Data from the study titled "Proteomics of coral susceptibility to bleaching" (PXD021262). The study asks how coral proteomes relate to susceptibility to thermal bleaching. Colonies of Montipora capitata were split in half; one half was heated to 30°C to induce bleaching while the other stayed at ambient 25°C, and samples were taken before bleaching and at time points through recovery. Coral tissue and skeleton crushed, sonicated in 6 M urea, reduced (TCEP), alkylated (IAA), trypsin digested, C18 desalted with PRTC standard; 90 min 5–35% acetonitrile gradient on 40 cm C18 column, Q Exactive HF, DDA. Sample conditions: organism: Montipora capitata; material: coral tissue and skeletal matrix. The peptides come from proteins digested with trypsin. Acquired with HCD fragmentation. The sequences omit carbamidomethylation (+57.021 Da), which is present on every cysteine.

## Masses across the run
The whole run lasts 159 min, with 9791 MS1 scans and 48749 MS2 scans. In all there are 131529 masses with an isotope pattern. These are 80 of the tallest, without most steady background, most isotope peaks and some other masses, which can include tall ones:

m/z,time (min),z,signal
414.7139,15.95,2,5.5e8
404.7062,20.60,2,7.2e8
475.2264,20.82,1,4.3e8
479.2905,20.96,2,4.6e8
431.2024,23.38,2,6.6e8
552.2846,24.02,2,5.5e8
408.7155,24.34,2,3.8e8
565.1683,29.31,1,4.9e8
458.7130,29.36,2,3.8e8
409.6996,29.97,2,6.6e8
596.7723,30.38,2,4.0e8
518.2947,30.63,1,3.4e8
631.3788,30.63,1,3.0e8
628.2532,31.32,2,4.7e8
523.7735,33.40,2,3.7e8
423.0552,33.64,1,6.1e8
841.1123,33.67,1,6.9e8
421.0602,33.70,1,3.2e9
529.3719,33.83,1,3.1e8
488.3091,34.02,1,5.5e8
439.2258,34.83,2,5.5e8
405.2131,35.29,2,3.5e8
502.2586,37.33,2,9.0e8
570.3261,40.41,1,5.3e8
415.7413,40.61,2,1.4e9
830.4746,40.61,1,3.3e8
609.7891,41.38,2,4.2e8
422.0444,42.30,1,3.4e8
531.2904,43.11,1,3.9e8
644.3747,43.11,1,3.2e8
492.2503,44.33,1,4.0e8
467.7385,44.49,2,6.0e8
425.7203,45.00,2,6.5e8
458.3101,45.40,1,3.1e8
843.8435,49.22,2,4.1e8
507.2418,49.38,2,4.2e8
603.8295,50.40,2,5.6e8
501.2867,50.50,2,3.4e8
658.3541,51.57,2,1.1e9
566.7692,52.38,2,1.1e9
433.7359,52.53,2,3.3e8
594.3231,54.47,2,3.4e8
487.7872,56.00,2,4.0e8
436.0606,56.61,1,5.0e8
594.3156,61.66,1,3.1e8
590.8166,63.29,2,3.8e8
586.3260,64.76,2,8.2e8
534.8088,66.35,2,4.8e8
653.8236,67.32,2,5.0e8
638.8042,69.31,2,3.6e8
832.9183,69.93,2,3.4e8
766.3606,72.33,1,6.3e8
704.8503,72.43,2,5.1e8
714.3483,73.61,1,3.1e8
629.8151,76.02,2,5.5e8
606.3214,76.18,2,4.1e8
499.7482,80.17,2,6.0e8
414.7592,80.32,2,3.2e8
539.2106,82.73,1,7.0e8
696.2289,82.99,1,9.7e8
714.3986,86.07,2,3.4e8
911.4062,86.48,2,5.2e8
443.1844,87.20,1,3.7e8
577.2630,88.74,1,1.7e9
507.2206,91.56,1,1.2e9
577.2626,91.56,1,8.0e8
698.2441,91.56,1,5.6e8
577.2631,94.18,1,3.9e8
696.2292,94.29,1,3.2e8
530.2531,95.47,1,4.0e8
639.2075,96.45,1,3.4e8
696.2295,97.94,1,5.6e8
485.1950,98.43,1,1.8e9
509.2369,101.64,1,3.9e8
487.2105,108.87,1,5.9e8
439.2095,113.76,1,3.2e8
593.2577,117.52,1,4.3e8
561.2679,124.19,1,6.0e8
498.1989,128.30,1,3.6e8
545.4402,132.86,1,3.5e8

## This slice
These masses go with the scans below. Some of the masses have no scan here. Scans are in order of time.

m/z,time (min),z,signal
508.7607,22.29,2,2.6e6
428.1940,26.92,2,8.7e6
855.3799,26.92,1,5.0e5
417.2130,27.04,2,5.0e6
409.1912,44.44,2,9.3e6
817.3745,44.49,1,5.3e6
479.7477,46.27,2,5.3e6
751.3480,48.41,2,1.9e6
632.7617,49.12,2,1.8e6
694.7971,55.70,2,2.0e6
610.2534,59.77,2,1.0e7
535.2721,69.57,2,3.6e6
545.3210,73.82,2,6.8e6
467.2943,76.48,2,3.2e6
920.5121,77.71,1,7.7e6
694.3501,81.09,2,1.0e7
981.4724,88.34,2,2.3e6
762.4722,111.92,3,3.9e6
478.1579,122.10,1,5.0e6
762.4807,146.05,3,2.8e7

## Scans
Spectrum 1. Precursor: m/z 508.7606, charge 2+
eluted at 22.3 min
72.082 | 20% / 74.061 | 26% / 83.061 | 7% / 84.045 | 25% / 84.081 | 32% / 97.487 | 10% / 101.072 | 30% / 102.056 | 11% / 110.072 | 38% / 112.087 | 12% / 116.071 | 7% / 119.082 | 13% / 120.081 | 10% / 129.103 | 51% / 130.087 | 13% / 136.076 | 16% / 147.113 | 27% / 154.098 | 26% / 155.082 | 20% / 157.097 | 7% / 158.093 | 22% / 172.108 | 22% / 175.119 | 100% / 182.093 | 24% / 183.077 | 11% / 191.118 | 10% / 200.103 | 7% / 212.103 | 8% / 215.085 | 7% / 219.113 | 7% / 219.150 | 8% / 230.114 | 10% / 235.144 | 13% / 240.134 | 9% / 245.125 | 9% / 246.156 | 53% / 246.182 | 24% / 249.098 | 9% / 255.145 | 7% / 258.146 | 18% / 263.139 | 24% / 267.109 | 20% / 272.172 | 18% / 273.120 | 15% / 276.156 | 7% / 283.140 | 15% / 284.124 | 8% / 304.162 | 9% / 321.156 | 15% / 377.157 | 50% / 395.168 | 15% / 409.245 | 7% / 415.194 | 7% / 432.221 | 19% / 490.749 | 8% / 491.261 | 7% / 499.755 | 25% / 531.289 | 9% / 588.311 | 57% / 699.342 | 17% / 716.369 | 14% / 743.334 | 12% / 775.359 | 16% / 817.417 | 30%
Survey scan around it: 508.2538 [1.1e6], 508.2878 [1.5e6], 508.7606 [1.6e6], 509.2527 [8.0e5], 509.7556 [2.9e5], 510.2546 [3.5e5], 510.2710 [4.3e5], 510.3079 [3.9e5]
Match: QATQGVQER (99%)
Assigned peaks:
72.082 imm V
74.061 imm T
84.045 imm E-H2O
101.072 a1
102.056 imm E
112.087 imm R-NH3
158.093 y1-NH3
172.108 a2
175.119 y1
182.093 b2-H2O
183.077 b2-NH3
200.103 b2
283.140 b3-H2O
284.124 b3-NH3
304.162 y2
415.194 y3-NH3
432.221 y3
499.755 precursor-H2O^2
531.289 y4
588.311 y5
699.342 y6-NH3
716.369 y6
817.417 y7

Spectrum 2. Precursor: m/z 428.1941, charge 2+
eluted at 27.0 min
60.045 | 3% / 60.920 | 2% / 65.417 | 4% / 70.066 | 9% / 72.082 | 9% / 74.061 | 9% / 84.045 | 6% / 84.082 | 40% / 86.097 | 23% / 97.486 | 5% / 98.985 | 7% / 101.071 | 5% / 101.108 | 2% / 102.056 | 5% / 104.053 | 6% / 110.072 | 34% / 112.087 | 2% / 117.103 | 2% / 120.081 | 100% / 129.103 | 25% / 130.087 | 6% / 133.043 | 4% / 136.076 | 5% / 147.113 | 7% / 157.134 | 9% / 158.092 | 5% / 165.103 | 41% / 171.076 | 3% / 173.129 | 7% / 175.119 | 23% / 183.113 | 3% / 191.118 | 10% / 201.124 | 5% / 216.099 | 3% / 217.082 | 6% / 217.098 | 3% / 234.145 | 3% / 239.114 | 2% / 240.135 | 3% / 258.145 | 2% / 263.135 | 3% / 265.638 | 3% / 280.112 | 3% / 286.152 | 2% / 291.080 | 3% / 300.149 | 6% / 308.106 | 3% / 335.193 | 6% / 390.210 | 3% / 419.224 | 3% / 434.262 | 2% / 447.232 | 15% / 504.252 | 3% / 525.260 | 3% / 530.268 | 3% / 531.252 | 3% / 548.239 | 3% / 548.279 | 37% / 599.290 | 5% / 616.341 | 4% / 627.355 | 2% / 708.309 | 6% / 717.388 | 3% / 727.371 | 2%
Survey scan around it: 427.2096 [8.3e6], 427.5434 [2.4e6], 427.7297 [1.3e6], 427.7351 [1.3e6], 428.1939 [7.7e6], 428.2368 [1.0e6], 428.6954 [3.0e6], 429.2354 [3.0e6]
Match: FCTGSQR (90%)
Assigned peaks:
60.045 imm S
74.061 imm T
84.045 imm Q-NH3
101.071 imm Q
112.087 imm R-NH3
120.081 imm F
133.043 imm C(cam)
158.092 y1-NH3
175.119 y1
265.638 y5-H2O^2
280.112 a2
286.152 y2-NH3
308.106 b2
390.210 y3
447.232 y4
530.268 y5-H2O
531.252 y5-NH3
548.279 y5
708.309 y6

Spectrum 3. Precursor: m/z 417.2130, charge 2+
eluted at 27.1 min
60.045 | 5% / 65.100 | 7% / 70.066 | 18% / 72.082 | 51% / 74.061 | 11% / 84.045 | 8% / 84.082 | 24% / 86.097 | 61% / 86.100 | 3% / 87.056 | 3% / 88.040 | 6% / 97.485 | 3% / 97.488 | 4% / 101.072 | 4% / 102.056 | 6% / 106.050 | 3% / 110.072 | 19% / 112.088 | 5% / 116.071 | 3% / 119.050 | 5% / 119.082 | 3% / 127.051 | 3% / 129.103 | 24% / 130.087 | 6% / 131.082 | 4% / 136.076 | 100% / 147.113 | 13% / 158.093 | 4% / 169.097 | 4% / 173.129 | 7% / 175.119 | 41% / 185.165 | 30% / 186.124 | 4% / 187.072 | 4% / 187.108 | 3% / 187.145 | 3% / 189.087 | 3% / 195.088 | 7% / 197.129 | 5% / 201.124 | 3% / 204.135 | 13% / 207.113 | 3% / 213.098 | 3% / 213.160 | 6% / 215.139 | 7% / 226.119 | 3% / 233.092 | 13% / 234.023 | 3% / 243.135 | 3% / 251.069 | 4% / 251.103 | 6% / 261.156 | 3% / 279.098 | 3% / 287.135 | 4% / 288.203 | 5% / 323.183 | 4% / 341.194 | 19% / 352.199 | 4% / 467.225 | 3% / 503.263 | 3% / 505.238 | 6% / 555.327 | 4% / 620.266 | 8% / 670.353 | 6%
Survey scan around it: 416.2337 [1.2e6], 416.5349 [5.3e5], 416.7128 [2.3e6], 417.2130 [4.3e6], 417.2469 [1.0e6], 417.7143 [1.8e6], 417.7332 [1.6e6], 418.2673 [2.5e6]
Match: YDTIHGK (95%)
Assigned peaks:
74.061 imm T
84.082 imm K-NH3
86.097 imm L/I
88.040 imm D
110.072 imm H
129.103 y1-H2O
130.087 y1-NH3
136.076 imm Y
147.113 y1
186.124 y2-H2O
187.108 y2-NH3
204.135 y2
251.103 a2
279.098 b2
323.183 y3-H2O
341.194 y3
352.199 TIH internal
467.225 DTIH internal
555.327 y5
670.353 y6

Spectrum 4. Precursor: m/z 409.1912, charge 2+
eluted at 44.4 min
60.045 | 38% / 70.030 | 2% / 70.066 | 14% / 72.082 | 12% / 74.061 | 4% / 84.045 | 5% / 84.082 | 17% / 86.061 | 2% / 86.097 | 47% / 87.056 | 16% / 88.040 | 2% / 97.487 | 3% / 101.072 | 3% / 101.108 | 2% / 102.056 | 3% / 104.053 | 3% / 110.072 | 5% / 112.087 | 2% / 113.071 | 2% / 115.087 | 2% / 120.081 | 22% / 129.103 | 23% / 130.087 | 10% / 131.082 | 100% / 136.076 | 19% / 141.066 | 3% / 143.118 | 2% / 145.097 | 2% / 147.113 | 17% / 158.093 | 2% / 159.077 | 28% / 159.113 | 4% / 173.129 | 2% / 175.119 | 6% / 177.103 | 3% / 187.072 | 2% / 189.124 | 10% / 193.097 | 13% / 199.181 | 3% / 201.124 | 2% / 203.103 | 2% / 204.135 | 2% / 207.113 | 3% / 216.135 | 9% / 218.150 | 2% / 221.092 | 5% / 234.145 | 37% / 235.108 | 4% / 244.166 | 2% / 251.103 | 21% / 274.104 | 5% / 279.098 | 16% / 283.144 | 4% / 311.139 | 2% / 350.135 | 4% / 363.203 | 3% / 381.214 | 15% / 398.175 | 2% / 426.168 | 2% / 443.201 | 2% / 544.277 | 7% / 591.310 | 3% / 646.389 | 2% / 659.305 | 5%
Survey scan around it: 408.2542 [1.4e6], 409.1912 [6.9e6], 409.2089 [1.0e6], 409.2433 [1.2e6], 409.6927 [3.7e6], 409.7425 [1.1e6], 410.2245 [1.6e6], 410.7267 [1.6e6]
Match: SADYFSK (99%)
Assigned peaks:
60.045 a1
84.082 imm K-NH3
88.040 imm D
101.108 imm K
120.081 imm F
129.103 y1-H2O
130.087 y1-NH3
131.082 a2
136.076 imm Y
141.066 b2-H2O
147.113 y1
159.077 b2
187.072 AD internal
207.113 FS-CO internal
216.135 y2-H2O
234.145 y2
235.108 FS internal
251.103 DY-CO internal
274.104 b3
279.098 DY internal
283.144 YF-CO internal
311.139 YF internal
350.135 ADY internal
363.203 y3-H2O
381.214 y3
426.168 DYF internal
544.277 y4
659.305 y5

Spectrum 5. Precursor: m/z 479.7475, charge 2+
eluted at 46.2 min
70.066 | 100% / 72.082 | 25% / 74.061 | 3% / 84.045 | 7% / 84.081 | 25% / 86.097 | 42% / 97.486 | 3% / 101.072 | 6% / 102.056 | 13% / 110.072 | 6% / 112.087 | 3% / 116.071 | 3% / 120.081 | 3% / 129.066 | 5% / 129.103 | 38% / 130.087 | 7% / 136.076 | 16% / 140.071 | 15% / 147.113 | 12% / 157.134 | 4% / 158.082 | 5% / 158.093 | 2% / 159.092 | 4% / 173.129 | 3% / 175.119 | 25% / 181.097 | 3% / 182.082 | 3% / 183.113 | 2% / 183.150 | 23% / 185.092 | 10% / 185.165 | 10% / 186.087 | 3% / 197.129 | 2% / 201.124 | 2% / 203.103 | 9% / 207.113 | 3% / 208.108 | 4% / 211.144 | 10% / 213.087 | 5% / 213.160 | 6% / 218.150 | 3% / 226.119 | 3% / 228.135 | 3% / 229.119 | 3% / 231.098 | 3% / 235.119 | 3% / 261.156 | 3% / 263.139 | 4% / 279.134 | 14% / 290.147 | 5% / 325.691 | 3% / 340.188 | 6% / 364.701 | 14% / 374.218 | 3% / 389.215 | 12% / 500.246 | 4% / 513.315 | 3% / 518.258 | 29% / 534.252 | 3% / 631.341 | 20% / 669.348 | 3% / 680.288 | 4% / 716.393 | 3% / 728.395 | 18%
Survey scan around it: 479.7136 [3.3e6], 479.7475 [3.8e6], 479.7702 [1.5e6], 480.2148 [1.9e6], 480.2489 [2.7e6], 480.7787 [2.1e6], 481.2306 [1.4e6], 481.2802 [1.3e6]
Match: ETPLEVDR (95%)
Assigned peaks:
70.066 imm P
72.082 imm V
74.061 imm T
84.045 imm E-H2O
86.097 imm L/I
102.056 a1
112.087 imm R-NH3
158.093 y1-NH3
175.119 y1
183.150 PL-CO internal
201.124 EV-CO internal
203.103 a2
211.144 PL internal
213.087 b2-H2O
229.119 EV internal
231.098 b2
290.147 y2
340.188 PLE internal
364.701 y6^2
389.215 y3
500.246 y4-H2O
518.258 y4
631.341 y5
669.348 b6
728.395 y6

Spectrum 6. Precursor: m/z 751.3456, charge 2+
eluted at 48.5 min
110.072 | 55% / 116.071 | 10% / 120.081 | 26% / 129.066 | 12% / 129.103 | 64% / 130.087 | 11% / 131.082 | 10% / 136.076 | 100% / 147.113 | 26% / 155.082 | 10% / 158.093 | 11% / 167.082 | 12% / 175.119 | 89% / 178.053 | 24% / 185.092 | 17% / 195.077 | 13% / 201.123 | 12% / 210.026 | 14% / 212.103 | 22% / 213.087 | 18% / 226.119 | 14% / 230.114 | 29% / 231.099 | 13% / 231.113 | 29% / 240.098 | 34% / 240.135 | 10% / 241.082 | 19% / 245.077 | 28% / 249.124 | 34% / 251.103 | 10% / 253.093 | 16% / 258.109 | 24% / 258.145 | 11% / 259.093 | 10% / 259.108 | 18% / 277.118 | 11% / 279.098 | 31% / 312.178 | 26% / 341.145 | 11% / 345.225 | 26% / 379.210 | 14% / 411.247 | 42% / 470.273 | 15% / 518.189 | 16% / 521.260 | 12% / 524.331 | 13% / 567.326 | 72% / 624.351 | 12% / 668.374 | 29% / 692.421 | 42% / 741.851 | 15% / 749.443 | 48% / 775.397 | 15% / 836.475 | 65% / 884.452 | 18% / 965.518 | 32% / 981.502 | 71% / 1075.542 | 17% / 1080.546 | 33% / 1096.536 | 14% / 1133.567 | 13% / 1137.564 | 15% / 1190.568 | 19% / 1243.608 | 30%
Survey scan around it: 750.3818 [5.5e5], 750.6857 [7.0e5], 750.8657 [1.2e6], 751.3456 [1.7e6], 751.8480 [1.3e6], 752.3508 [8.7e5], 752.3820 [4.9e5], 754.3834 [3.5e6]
Match: EFEDPSETPPPTR (99%)
Assigned peaks:
120.081 imm F
158.093 y1-NH3
175.119 y1
249.124 a2
259.108 b2-H2O
277.118 b2
470.273 y4
567.326 y5
668.374 y6
884.452 y8
981.502 y9
1096.536 y10

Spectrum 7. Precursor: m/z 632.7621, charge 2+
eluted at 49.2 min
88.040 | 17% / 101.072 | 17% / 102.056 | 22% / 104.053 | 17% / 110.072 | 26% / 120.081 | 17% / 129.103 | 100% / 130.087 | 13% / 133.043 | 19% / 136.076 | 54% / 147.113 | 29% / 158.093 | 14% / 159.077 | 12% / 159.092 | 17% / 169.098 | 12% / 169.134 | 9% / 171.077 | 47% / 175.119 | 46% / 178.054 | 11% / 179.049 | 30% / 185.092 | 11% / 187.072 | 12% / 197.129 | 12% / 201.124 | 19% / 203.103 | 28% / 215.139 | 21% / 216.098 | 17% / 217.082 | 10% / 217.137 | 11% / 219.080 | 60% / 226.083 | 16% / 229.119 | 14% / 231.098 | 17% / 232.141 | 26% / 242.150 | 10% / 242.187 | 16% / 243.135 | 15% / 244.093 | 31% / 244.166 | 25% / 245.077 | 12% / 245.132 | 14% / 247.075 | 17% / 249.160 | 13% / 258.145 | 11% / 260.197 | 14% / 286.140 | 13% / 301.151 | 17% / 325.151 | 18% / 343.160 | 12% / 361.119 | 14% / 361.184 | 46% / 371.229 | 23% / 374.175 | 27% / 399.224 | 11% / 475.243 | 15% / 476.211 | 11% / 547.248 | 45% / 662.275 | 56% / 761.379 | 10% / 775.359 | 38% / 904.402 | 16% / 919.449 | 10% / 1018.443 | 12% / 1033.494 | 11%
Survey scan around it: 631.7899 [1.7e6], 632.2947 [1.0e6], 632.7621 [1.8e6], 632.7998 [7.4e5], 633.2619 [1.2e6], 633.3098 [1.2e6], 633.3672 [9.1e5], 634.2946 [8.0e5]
Match: DMNELDADEGR (99%)
Assigned peaks:
88.040 a1
102.056 imm E
104.053 imm M
158.093 y1-NH3
175.119 y1
219.080 a2
232.141 y2
247.075 b2
361.119 b3
361.184 y3
476.211 y4
547.248 y5
662.275 y6
775.359 y7
904.402 y8
1018.443 y9

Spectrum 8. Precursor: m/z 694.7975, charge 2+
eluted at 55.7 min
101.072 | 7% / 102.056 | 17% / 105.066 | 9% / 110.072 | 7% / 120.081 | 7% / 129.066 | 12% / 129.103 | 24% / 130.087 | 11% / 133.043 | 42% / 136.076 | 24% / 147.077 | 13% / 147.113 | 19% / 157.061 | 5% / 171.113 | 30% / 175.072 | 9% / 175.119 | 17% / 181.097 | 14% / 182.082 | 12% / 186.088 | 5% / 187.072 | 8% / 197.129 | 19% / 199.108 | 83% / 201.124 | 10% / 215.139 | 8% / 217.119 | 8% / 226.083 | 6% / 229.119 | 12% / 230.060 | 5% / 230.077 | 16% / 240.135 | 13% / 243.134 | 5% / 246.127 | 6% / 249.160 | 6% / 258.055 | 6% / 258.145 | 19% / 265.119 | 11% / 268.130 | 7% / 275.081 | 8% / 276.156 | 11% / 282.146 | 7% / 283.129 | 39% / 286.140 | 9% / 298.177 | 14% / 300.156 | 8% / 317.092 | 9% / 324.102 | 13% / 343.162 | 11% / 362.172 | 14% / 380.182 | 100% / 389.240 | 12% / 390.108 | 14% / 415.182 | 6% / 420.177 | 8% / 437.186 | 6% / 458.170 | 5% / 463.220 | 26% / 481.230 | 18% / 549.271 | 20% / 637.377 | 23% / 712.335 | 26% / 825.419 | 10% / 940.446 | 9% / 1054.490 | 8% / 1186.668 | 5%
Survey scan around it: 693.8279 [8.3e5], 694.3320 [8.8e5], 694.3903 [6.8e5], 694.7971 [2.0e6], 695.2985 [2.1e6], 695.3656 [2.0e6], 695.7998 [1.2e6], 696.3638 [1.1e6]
Match: SSCNDIYCIEK (99%)
Assigned peaks:
102.056 imm E
129.103 y1-H2O
130.087 y1-NH3
133.043 imm C(cam)
136.076 imm Y
147.077 a2
147.113 y1
157.061 b2-H2O
175.072 b2
258.145 y2-H2O
276.156 y2
317.092 b3-H2O
343.162 NDI internal
389.240 y3
390.108 CND internal
437.186 IYC internal
549.271 y4
712.335 y5
825.419 y6
940.446 y7
1054.490 y8

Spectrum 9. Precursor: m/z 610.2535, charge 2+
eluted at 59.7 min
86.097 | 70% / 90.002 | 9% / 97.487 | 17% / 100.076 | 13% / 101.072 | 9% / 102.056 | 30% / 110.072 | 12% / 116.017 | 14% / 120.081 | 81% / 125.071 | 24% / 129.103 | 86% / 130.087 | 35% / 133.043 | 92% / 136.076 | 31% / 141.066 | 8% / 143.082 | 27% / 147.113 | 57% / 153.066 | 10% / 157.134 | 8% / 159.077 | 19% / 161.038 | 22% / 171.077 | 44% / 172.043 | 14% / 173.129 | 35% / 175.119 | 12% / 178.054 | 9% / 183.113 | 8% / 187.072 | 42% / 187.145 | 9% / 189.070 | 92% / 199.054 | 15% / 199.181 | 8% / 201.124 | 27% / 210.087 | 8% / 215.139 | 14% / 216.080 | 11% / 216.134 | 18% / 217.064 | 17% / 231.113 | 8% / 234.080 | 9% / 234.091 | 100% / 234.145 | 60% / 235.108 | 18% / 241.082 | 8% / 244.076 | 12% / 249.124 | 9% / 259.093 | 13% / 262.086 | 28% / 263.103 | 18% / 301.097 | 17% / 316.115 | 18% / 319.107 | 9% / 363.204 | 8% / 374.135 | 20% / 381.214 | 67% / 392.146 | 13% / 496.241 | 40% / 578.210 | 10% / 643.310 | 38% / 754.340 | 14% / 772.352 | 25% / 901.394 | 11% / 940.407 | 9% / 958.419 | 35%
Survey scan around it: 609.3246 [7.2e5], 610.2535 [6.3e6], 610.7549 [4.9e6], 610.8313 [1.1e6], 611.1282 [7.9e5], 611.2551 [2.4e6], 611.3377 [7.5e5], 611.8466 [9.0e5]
Match: none found

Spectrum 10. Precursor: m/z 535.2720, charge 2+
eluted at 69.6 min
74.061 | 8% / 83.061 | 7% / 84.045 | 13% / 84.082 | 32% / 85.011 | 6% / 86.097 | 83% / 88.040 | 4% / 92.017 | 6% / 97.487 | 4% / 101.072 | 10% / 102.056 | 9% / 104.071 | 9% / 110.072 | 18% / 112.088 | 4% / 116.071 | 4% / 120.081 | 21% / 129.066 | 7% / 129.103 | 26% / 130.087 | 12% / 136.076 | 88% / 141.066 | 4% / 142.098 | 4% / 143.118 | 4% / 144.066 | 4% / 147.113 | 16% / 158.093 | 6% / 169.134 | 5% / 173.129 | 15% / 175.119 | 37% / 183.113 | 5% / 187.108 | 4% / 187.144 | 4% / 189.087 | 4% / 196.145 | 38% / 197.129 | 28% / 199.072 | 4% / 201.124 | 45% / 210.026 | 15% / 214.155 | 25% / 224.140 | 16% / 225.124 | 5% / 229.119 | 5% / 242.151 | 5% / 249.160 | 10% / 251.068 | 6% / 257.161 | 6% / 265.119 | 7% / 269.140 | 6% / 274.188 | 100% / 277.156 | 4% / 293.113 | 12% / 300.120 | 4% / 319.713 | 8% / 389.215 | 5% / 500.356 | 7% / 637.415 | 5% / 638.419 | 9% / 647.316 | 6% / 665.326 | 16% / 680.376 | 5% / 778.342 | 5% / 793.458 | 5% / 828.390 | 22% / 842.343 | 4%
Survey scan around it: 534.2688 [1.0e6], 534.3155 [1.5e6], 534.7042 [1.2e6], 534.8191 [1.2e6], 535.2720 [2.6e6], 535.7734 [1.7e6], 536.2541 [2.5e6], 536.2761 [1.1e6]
Match: QLYEFDVR (99%)
Assigned peaks:
84.045 imm E-H2O
86.097 imm L/I
88.040 imm D
101.072 a1
102.056 imm E
112.088 imm R-NH3
120.081 imm F
136.076 imm Y
158.093 y1-NH3
175.119 y1
214.155 a2
224.140 b2-H2O
225.124 b2-NH3
242.151 b2
249.160 LY-CO internal
257.161 y2-NH3
265.119 YE-CO internal
274.188 y2
277.156 LY internal
293.113 YE internal
389.215 y3
647.316 y5-H2O
665.326 y5
778.342 b6-H2O
828.390 y6

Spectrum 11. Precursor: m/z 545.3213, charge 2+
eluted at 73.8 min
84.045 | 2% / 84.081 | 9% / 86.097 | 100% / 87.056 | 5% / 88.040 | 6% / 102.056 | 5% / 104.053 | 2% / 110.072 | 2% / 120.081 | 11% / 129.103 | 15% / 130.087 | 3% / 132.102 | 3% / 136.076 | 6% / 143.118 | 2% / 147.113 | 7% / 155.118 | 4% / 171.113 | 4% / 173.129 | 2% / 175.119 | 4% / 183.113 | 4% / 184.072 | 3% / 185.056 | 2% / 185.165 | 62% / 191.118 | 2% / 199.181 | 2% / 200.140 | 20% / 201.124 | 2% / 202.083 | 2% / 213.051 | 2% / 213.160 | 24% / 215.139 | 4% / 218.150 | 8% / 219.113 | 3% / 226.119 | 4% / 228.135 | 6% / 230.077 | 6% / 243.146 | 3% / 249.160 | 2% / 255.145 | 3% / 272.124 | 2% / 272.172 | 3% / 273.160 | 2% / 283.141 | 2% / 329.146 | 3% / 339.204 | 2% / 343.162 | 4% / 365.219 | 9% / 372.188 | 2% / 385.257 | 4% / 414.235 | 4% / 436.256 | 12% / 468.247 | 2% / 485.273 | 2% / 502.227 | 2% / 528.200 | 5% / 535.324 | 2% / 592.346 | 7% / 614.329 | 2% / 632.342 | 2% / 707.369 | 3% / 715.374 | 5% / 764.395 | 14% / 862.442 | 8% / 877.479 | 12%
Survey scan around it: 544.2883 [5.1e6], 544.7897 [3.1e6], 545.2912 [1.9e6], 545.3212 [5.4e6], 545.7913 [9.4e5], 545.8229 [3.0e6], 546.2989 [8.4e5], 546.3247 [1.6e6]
Match: LVLGDGVAFAK (99%)
Assigned peaks:
84.081 imm K-NH3
86.097 imm L/I
88.040 imm D
120.081 imm F
129.103 y1-H2O
130.087 y1-NH3
143.118 LG-CO internal
147.113 y1
171.113 LG internal
185.165 a2
191.118 AF-CO internal
200.140 y2-H2O
201.124 y2-NH3
213.160 b2
218.150 y2
219.113 AF internal
228.135 GVA internal
230.077 GDG internal
272.124 DGV internal
329.146 GDGV internal
343.162 LGDG internal
365.219 y3
436.256 y4
535.324 y5
592.346 y6
707.369 y7
764.395 y8
877.479 y9

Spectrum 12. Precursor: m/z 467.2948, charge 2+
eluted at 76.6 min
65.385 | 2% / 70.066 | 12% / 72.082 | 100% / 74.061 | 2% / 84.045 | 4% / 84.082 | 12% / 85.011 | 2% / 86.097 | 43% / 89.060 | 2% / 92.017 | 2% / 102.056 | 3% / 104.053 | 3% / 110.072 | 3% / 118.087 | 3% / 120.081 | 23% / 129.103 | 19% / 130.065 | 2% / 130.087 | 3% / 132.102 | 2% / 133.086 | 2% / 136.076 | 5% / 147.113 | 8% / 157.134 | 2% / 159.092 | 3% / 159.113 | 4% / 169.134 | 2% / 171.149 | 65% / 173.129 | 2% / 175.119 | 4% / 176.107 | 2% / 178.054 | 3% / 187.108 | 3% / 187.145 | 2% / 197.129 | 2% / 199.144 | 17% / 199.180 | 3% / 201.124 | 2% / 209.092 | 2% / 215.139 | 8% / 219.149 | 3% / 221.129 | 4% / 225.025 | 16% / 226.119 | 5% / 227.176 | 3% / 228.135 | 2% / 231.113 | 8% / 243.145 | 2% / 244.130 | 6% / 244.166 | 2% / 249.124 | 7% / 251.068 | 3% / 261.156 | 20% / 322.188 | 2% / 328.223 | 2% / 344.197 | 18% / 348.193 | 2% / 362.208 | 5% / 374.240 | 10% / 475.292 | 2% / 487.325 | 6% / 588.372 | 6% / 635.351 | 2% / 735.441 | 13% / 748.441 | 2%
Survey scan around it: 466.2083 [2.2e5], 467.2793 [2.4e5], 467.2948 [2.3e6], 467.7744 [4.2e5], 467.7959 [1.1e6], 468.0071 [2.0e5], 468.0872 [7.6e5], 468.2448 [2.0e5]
Match: VVFTLLNK (99%)
Assigned peaks:
72.082 imm V
74.061 imm T
84.082 imm K-NH3
86.097 imm L/I
120.081 imm F
129.103 y1-H2O
130.087 y1-NH3
147.113 y1
171.149 a2
187.145 TL-CO internal
197.129 TL-H2O internal
199.144 b2
199.180 LL-CO internal
215.139 TL internal
221.129 FT-CO internal
227.176 LL internal
228.135 LN internal
231.113 FT-H2O internal
243.145 y2-H2O
244.130 y2-NH3
244.166 y4^2
249.124 FT internal
261.156 y2
328.223 TLL internal
344.197 FTL-H2O internal
348.193 VFT internal
362.208 FTL internal
374.240 y3
475.292 FTLL internal
487.325 y4
588.372 y5
735.441 y6

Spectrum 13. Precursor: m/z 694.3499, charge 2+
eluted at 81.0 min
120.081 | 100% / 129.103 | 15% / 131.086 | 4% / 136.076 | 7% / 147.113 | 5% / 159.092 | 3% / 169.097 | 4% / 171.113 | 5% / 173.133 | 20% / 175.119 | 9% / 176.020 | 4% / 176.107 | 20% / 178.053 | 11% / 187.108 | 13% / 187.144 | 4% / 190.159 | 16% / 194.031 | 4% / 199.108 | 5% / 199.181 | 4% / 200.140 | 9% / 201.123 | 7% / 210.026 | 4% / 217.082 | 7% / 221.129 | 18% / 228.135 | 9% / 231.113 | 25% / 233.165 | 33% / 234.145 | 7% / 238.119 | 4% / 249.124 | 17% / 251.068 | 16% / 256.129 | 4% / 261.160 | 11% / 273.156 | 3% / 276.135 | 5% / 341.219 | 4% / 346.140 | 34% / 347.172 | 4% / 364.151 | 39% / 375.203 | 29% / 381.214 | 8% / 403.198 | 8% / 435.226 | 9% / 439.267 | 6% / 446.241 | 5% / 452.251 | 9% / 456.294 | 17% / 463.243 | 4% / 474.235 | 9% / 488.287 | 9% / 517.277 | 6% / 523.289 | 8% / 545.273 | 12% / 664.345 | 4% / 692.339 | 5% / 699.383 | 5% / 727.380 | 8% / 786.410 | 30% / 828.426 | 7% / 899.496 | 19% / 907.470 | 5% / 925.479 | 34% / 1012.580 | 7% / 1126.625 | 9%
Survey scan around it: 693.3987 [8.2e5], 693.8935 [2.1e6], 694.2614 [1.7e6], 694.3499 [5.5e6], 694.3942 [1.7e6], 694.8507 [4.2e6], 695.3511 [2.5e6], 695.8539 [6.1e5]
Match: FTDVPTGFAAFSK (99%)
Assigned peaks:
120.081 imm F
129.103 y1-H2O
147.113 y1
171.113 PT-CO internal
199.108 PT internal
217.082 TD internal
221.129 a2
231.113 b2-H2O
234.145 y2
238.119 PTG-H2O internal
249.124 b2
256.129 PTG internal
276.135 GFA internal
346.140 b3-H2O
347.172 GFAA internal
364.151 b3
381.214 y3
403.198 PTGF internal
435.226 y4-NH3
452.251 y4
463.243 y9^2
474.235 PTGFA internal
523.289 y5
545.273 PTGFAA internal
727.380 y7
828.426 y8
907.470 y9-H2O
925.479 y9

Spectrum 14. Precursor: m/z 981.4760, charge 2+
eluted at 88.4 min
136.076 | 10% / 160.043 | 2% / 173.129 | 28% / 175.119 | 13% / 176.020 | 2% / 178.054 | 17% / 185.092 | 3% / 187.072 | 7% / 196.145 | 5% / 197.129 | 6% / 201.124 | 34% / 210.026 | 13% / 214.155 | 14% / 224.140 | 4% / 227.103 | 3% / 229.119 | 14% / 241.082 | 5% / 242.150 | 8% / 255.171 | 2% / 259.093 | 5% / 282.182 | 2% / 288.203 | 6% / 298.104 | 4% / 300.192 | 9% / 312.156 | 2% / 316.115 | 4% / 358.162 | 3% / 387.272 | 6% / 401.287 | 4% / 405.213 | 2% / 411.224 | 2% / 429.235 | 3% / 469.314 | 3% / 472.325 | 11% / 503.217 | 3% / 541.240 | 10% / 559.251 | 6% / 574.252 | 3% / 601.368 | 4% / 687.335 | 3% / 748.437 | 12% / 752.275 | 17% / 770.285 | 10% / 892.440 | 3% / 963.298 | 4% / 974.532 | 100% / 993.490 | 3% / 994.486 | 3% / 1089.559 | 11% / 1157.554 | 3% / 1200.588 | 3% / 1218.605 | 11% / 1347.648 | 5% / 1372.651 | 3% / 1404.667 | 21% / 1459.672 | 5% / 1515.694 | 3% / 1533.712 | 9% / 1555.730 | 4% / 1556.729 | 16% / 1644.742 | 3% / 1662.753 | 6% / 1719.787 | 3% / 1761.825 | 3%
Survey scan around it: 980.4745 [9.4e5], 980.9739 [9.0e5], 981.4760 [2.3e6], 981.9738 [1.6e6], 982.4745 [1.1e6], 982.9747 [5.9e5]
Match: SIVEEGEEDPEFEAILR (99%)
Assigned peaks:
173.129 a2
175.119 y1
187.072 EG internal
201.124 b2
227.103 PE internal
229.119 VE internal
241.082 EE-H2O internal
259.093 EE internal
282.182 b3-H2O
288.203 y2
298.104 EEG-H2O internal
300.192 b3
316.115 EEG internal
358.162 VEE internal
401.287 y3
411.224 b4-H2O
429.235 b4
472.325 y4
503.217 PEFE internal
574.252 PEFEA internal
601.368 y5
687.335 PEFEAI internal
748.437 y6
974.532 y8
1089.559 y9
1200.588 y10-H2O
1218.605 y10
1347.648 y11
1404.667 y12
1515.694 y13-H2O
1533.712 y13
1644.742 y14-H2O
1662.753 y14
1761.825 y15

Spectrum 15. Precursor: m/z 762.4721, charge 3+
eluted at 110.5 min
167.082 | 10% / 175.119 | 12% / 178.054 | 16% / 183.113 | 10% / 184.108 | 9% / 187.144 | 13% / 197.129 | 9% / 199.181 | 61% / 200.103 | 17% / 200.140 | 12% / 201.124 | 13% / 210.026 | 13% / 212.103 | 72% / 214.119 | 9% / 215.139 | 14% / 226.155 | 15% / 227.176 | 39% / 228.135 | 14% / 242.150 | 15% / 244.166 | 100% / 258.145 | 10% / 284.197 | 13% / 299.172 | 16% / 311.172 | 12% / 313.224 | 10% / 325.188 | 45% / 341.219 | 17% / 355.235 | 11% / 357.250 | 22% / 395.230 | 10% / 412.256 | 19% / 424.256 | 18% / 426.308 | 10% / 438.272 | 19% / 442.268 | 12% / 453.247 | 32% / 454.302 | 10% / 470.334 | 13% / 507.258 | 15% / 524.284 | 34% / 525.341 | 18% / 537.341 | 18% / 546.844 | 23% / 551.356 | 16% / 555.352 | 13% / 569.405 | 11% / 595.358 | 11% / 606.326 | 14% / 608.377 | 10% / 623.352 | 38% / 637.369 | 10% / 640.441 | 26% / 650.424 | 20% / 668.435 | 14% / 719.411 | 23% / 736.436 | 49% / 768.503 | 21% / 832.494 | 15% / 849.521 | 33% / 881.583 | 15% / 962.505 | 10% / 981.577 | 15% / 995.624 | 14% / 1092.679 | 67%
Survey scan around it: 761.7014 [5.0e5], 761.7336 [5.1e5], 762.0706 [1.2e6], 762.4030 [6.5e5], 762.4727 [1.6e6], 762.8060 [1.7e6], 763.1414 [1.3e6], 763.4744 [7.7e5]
Match: GGLGLGVVGLASLVRPAAAPRVVR (30%)
Assigned peaks:
175.119 y1
200.140 a3
228.135 b3
546.844 y10^2
981.577 b12
1092.679 y10

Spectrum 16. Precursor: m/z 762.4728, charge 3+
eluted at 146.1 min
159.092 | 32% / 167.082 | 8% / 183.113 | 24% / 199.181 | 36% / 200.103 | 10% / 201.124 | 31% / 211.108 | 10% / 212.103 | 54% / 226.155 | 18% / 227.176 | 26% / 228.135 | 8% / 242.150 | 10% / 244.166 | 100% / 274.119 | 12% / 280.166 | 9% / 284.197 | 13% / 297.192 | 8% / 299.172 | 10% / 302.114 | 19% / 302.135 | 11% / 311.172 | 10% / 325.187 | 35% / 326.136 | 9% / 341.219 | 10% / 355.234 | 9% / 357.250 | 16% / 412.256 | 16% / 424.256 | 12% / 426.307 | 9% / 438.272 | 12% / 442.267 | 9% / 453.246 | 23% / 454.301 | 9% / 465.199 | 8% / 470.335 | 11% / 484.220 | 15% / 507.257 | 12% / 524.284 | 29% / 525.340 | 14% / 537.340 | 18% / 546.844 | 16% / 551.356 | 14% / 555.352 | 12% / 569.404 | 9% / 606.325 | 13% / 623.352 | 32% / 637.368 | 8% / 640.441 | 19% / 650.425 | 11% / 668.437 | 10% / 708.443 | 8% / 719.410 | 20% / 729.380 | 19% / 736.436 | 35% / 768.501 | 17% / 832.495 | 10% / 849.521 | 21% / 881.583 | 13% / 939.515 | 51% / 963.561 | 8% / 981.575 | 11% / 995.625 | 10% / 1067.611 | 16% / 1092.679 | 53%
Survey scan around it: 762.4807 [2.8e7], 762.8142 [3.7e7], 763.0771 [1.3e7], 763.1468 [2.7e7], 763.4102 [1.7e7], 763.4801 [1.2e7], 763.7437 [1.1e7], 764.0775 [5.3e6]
Match: GGLGLGVVGLASLVRPAAAPRVVR (40%)
Assigned peaks:
228.135 b3
546.844 y10^2
963.561 b12-H2O
981.575 b12
1092.679 y10

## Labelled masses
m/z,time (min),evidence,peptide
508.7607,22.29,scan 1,QATQGVQER
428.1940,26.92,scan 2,FCTGSQR
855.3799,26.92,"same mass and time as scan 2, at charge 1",FCTGSQR
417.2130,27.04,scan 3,YDTIHGK
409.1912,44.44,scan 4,SADYFSK
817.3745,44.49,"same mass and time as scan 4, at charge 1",SADYFSK
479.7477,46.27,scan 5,ETPLEVDR
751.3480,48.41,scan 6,EFEDPSETPPPTR
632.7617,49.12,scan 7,DMNELDADEGR
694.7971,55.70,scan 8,SSCNDIYCIEK
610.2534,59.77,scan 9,unlabelled
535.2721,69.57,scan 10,QLYEFDVR
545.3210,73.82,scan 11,LVLGDGVAFAK
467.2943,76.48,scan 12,VVFTLLNK
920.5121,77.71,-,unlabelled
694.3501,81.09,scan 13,FTDVPTGFAAFSK
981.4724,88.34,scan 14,SIVEEGEEDPEFEAILR
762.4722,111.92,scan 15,GGLGLGVVGLASLVRPAAAPRVVR (only a guess)
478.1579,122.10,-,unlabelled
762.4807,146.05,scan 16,GGLGLGVVGLASLVRPAAAPRVVR (only a guess)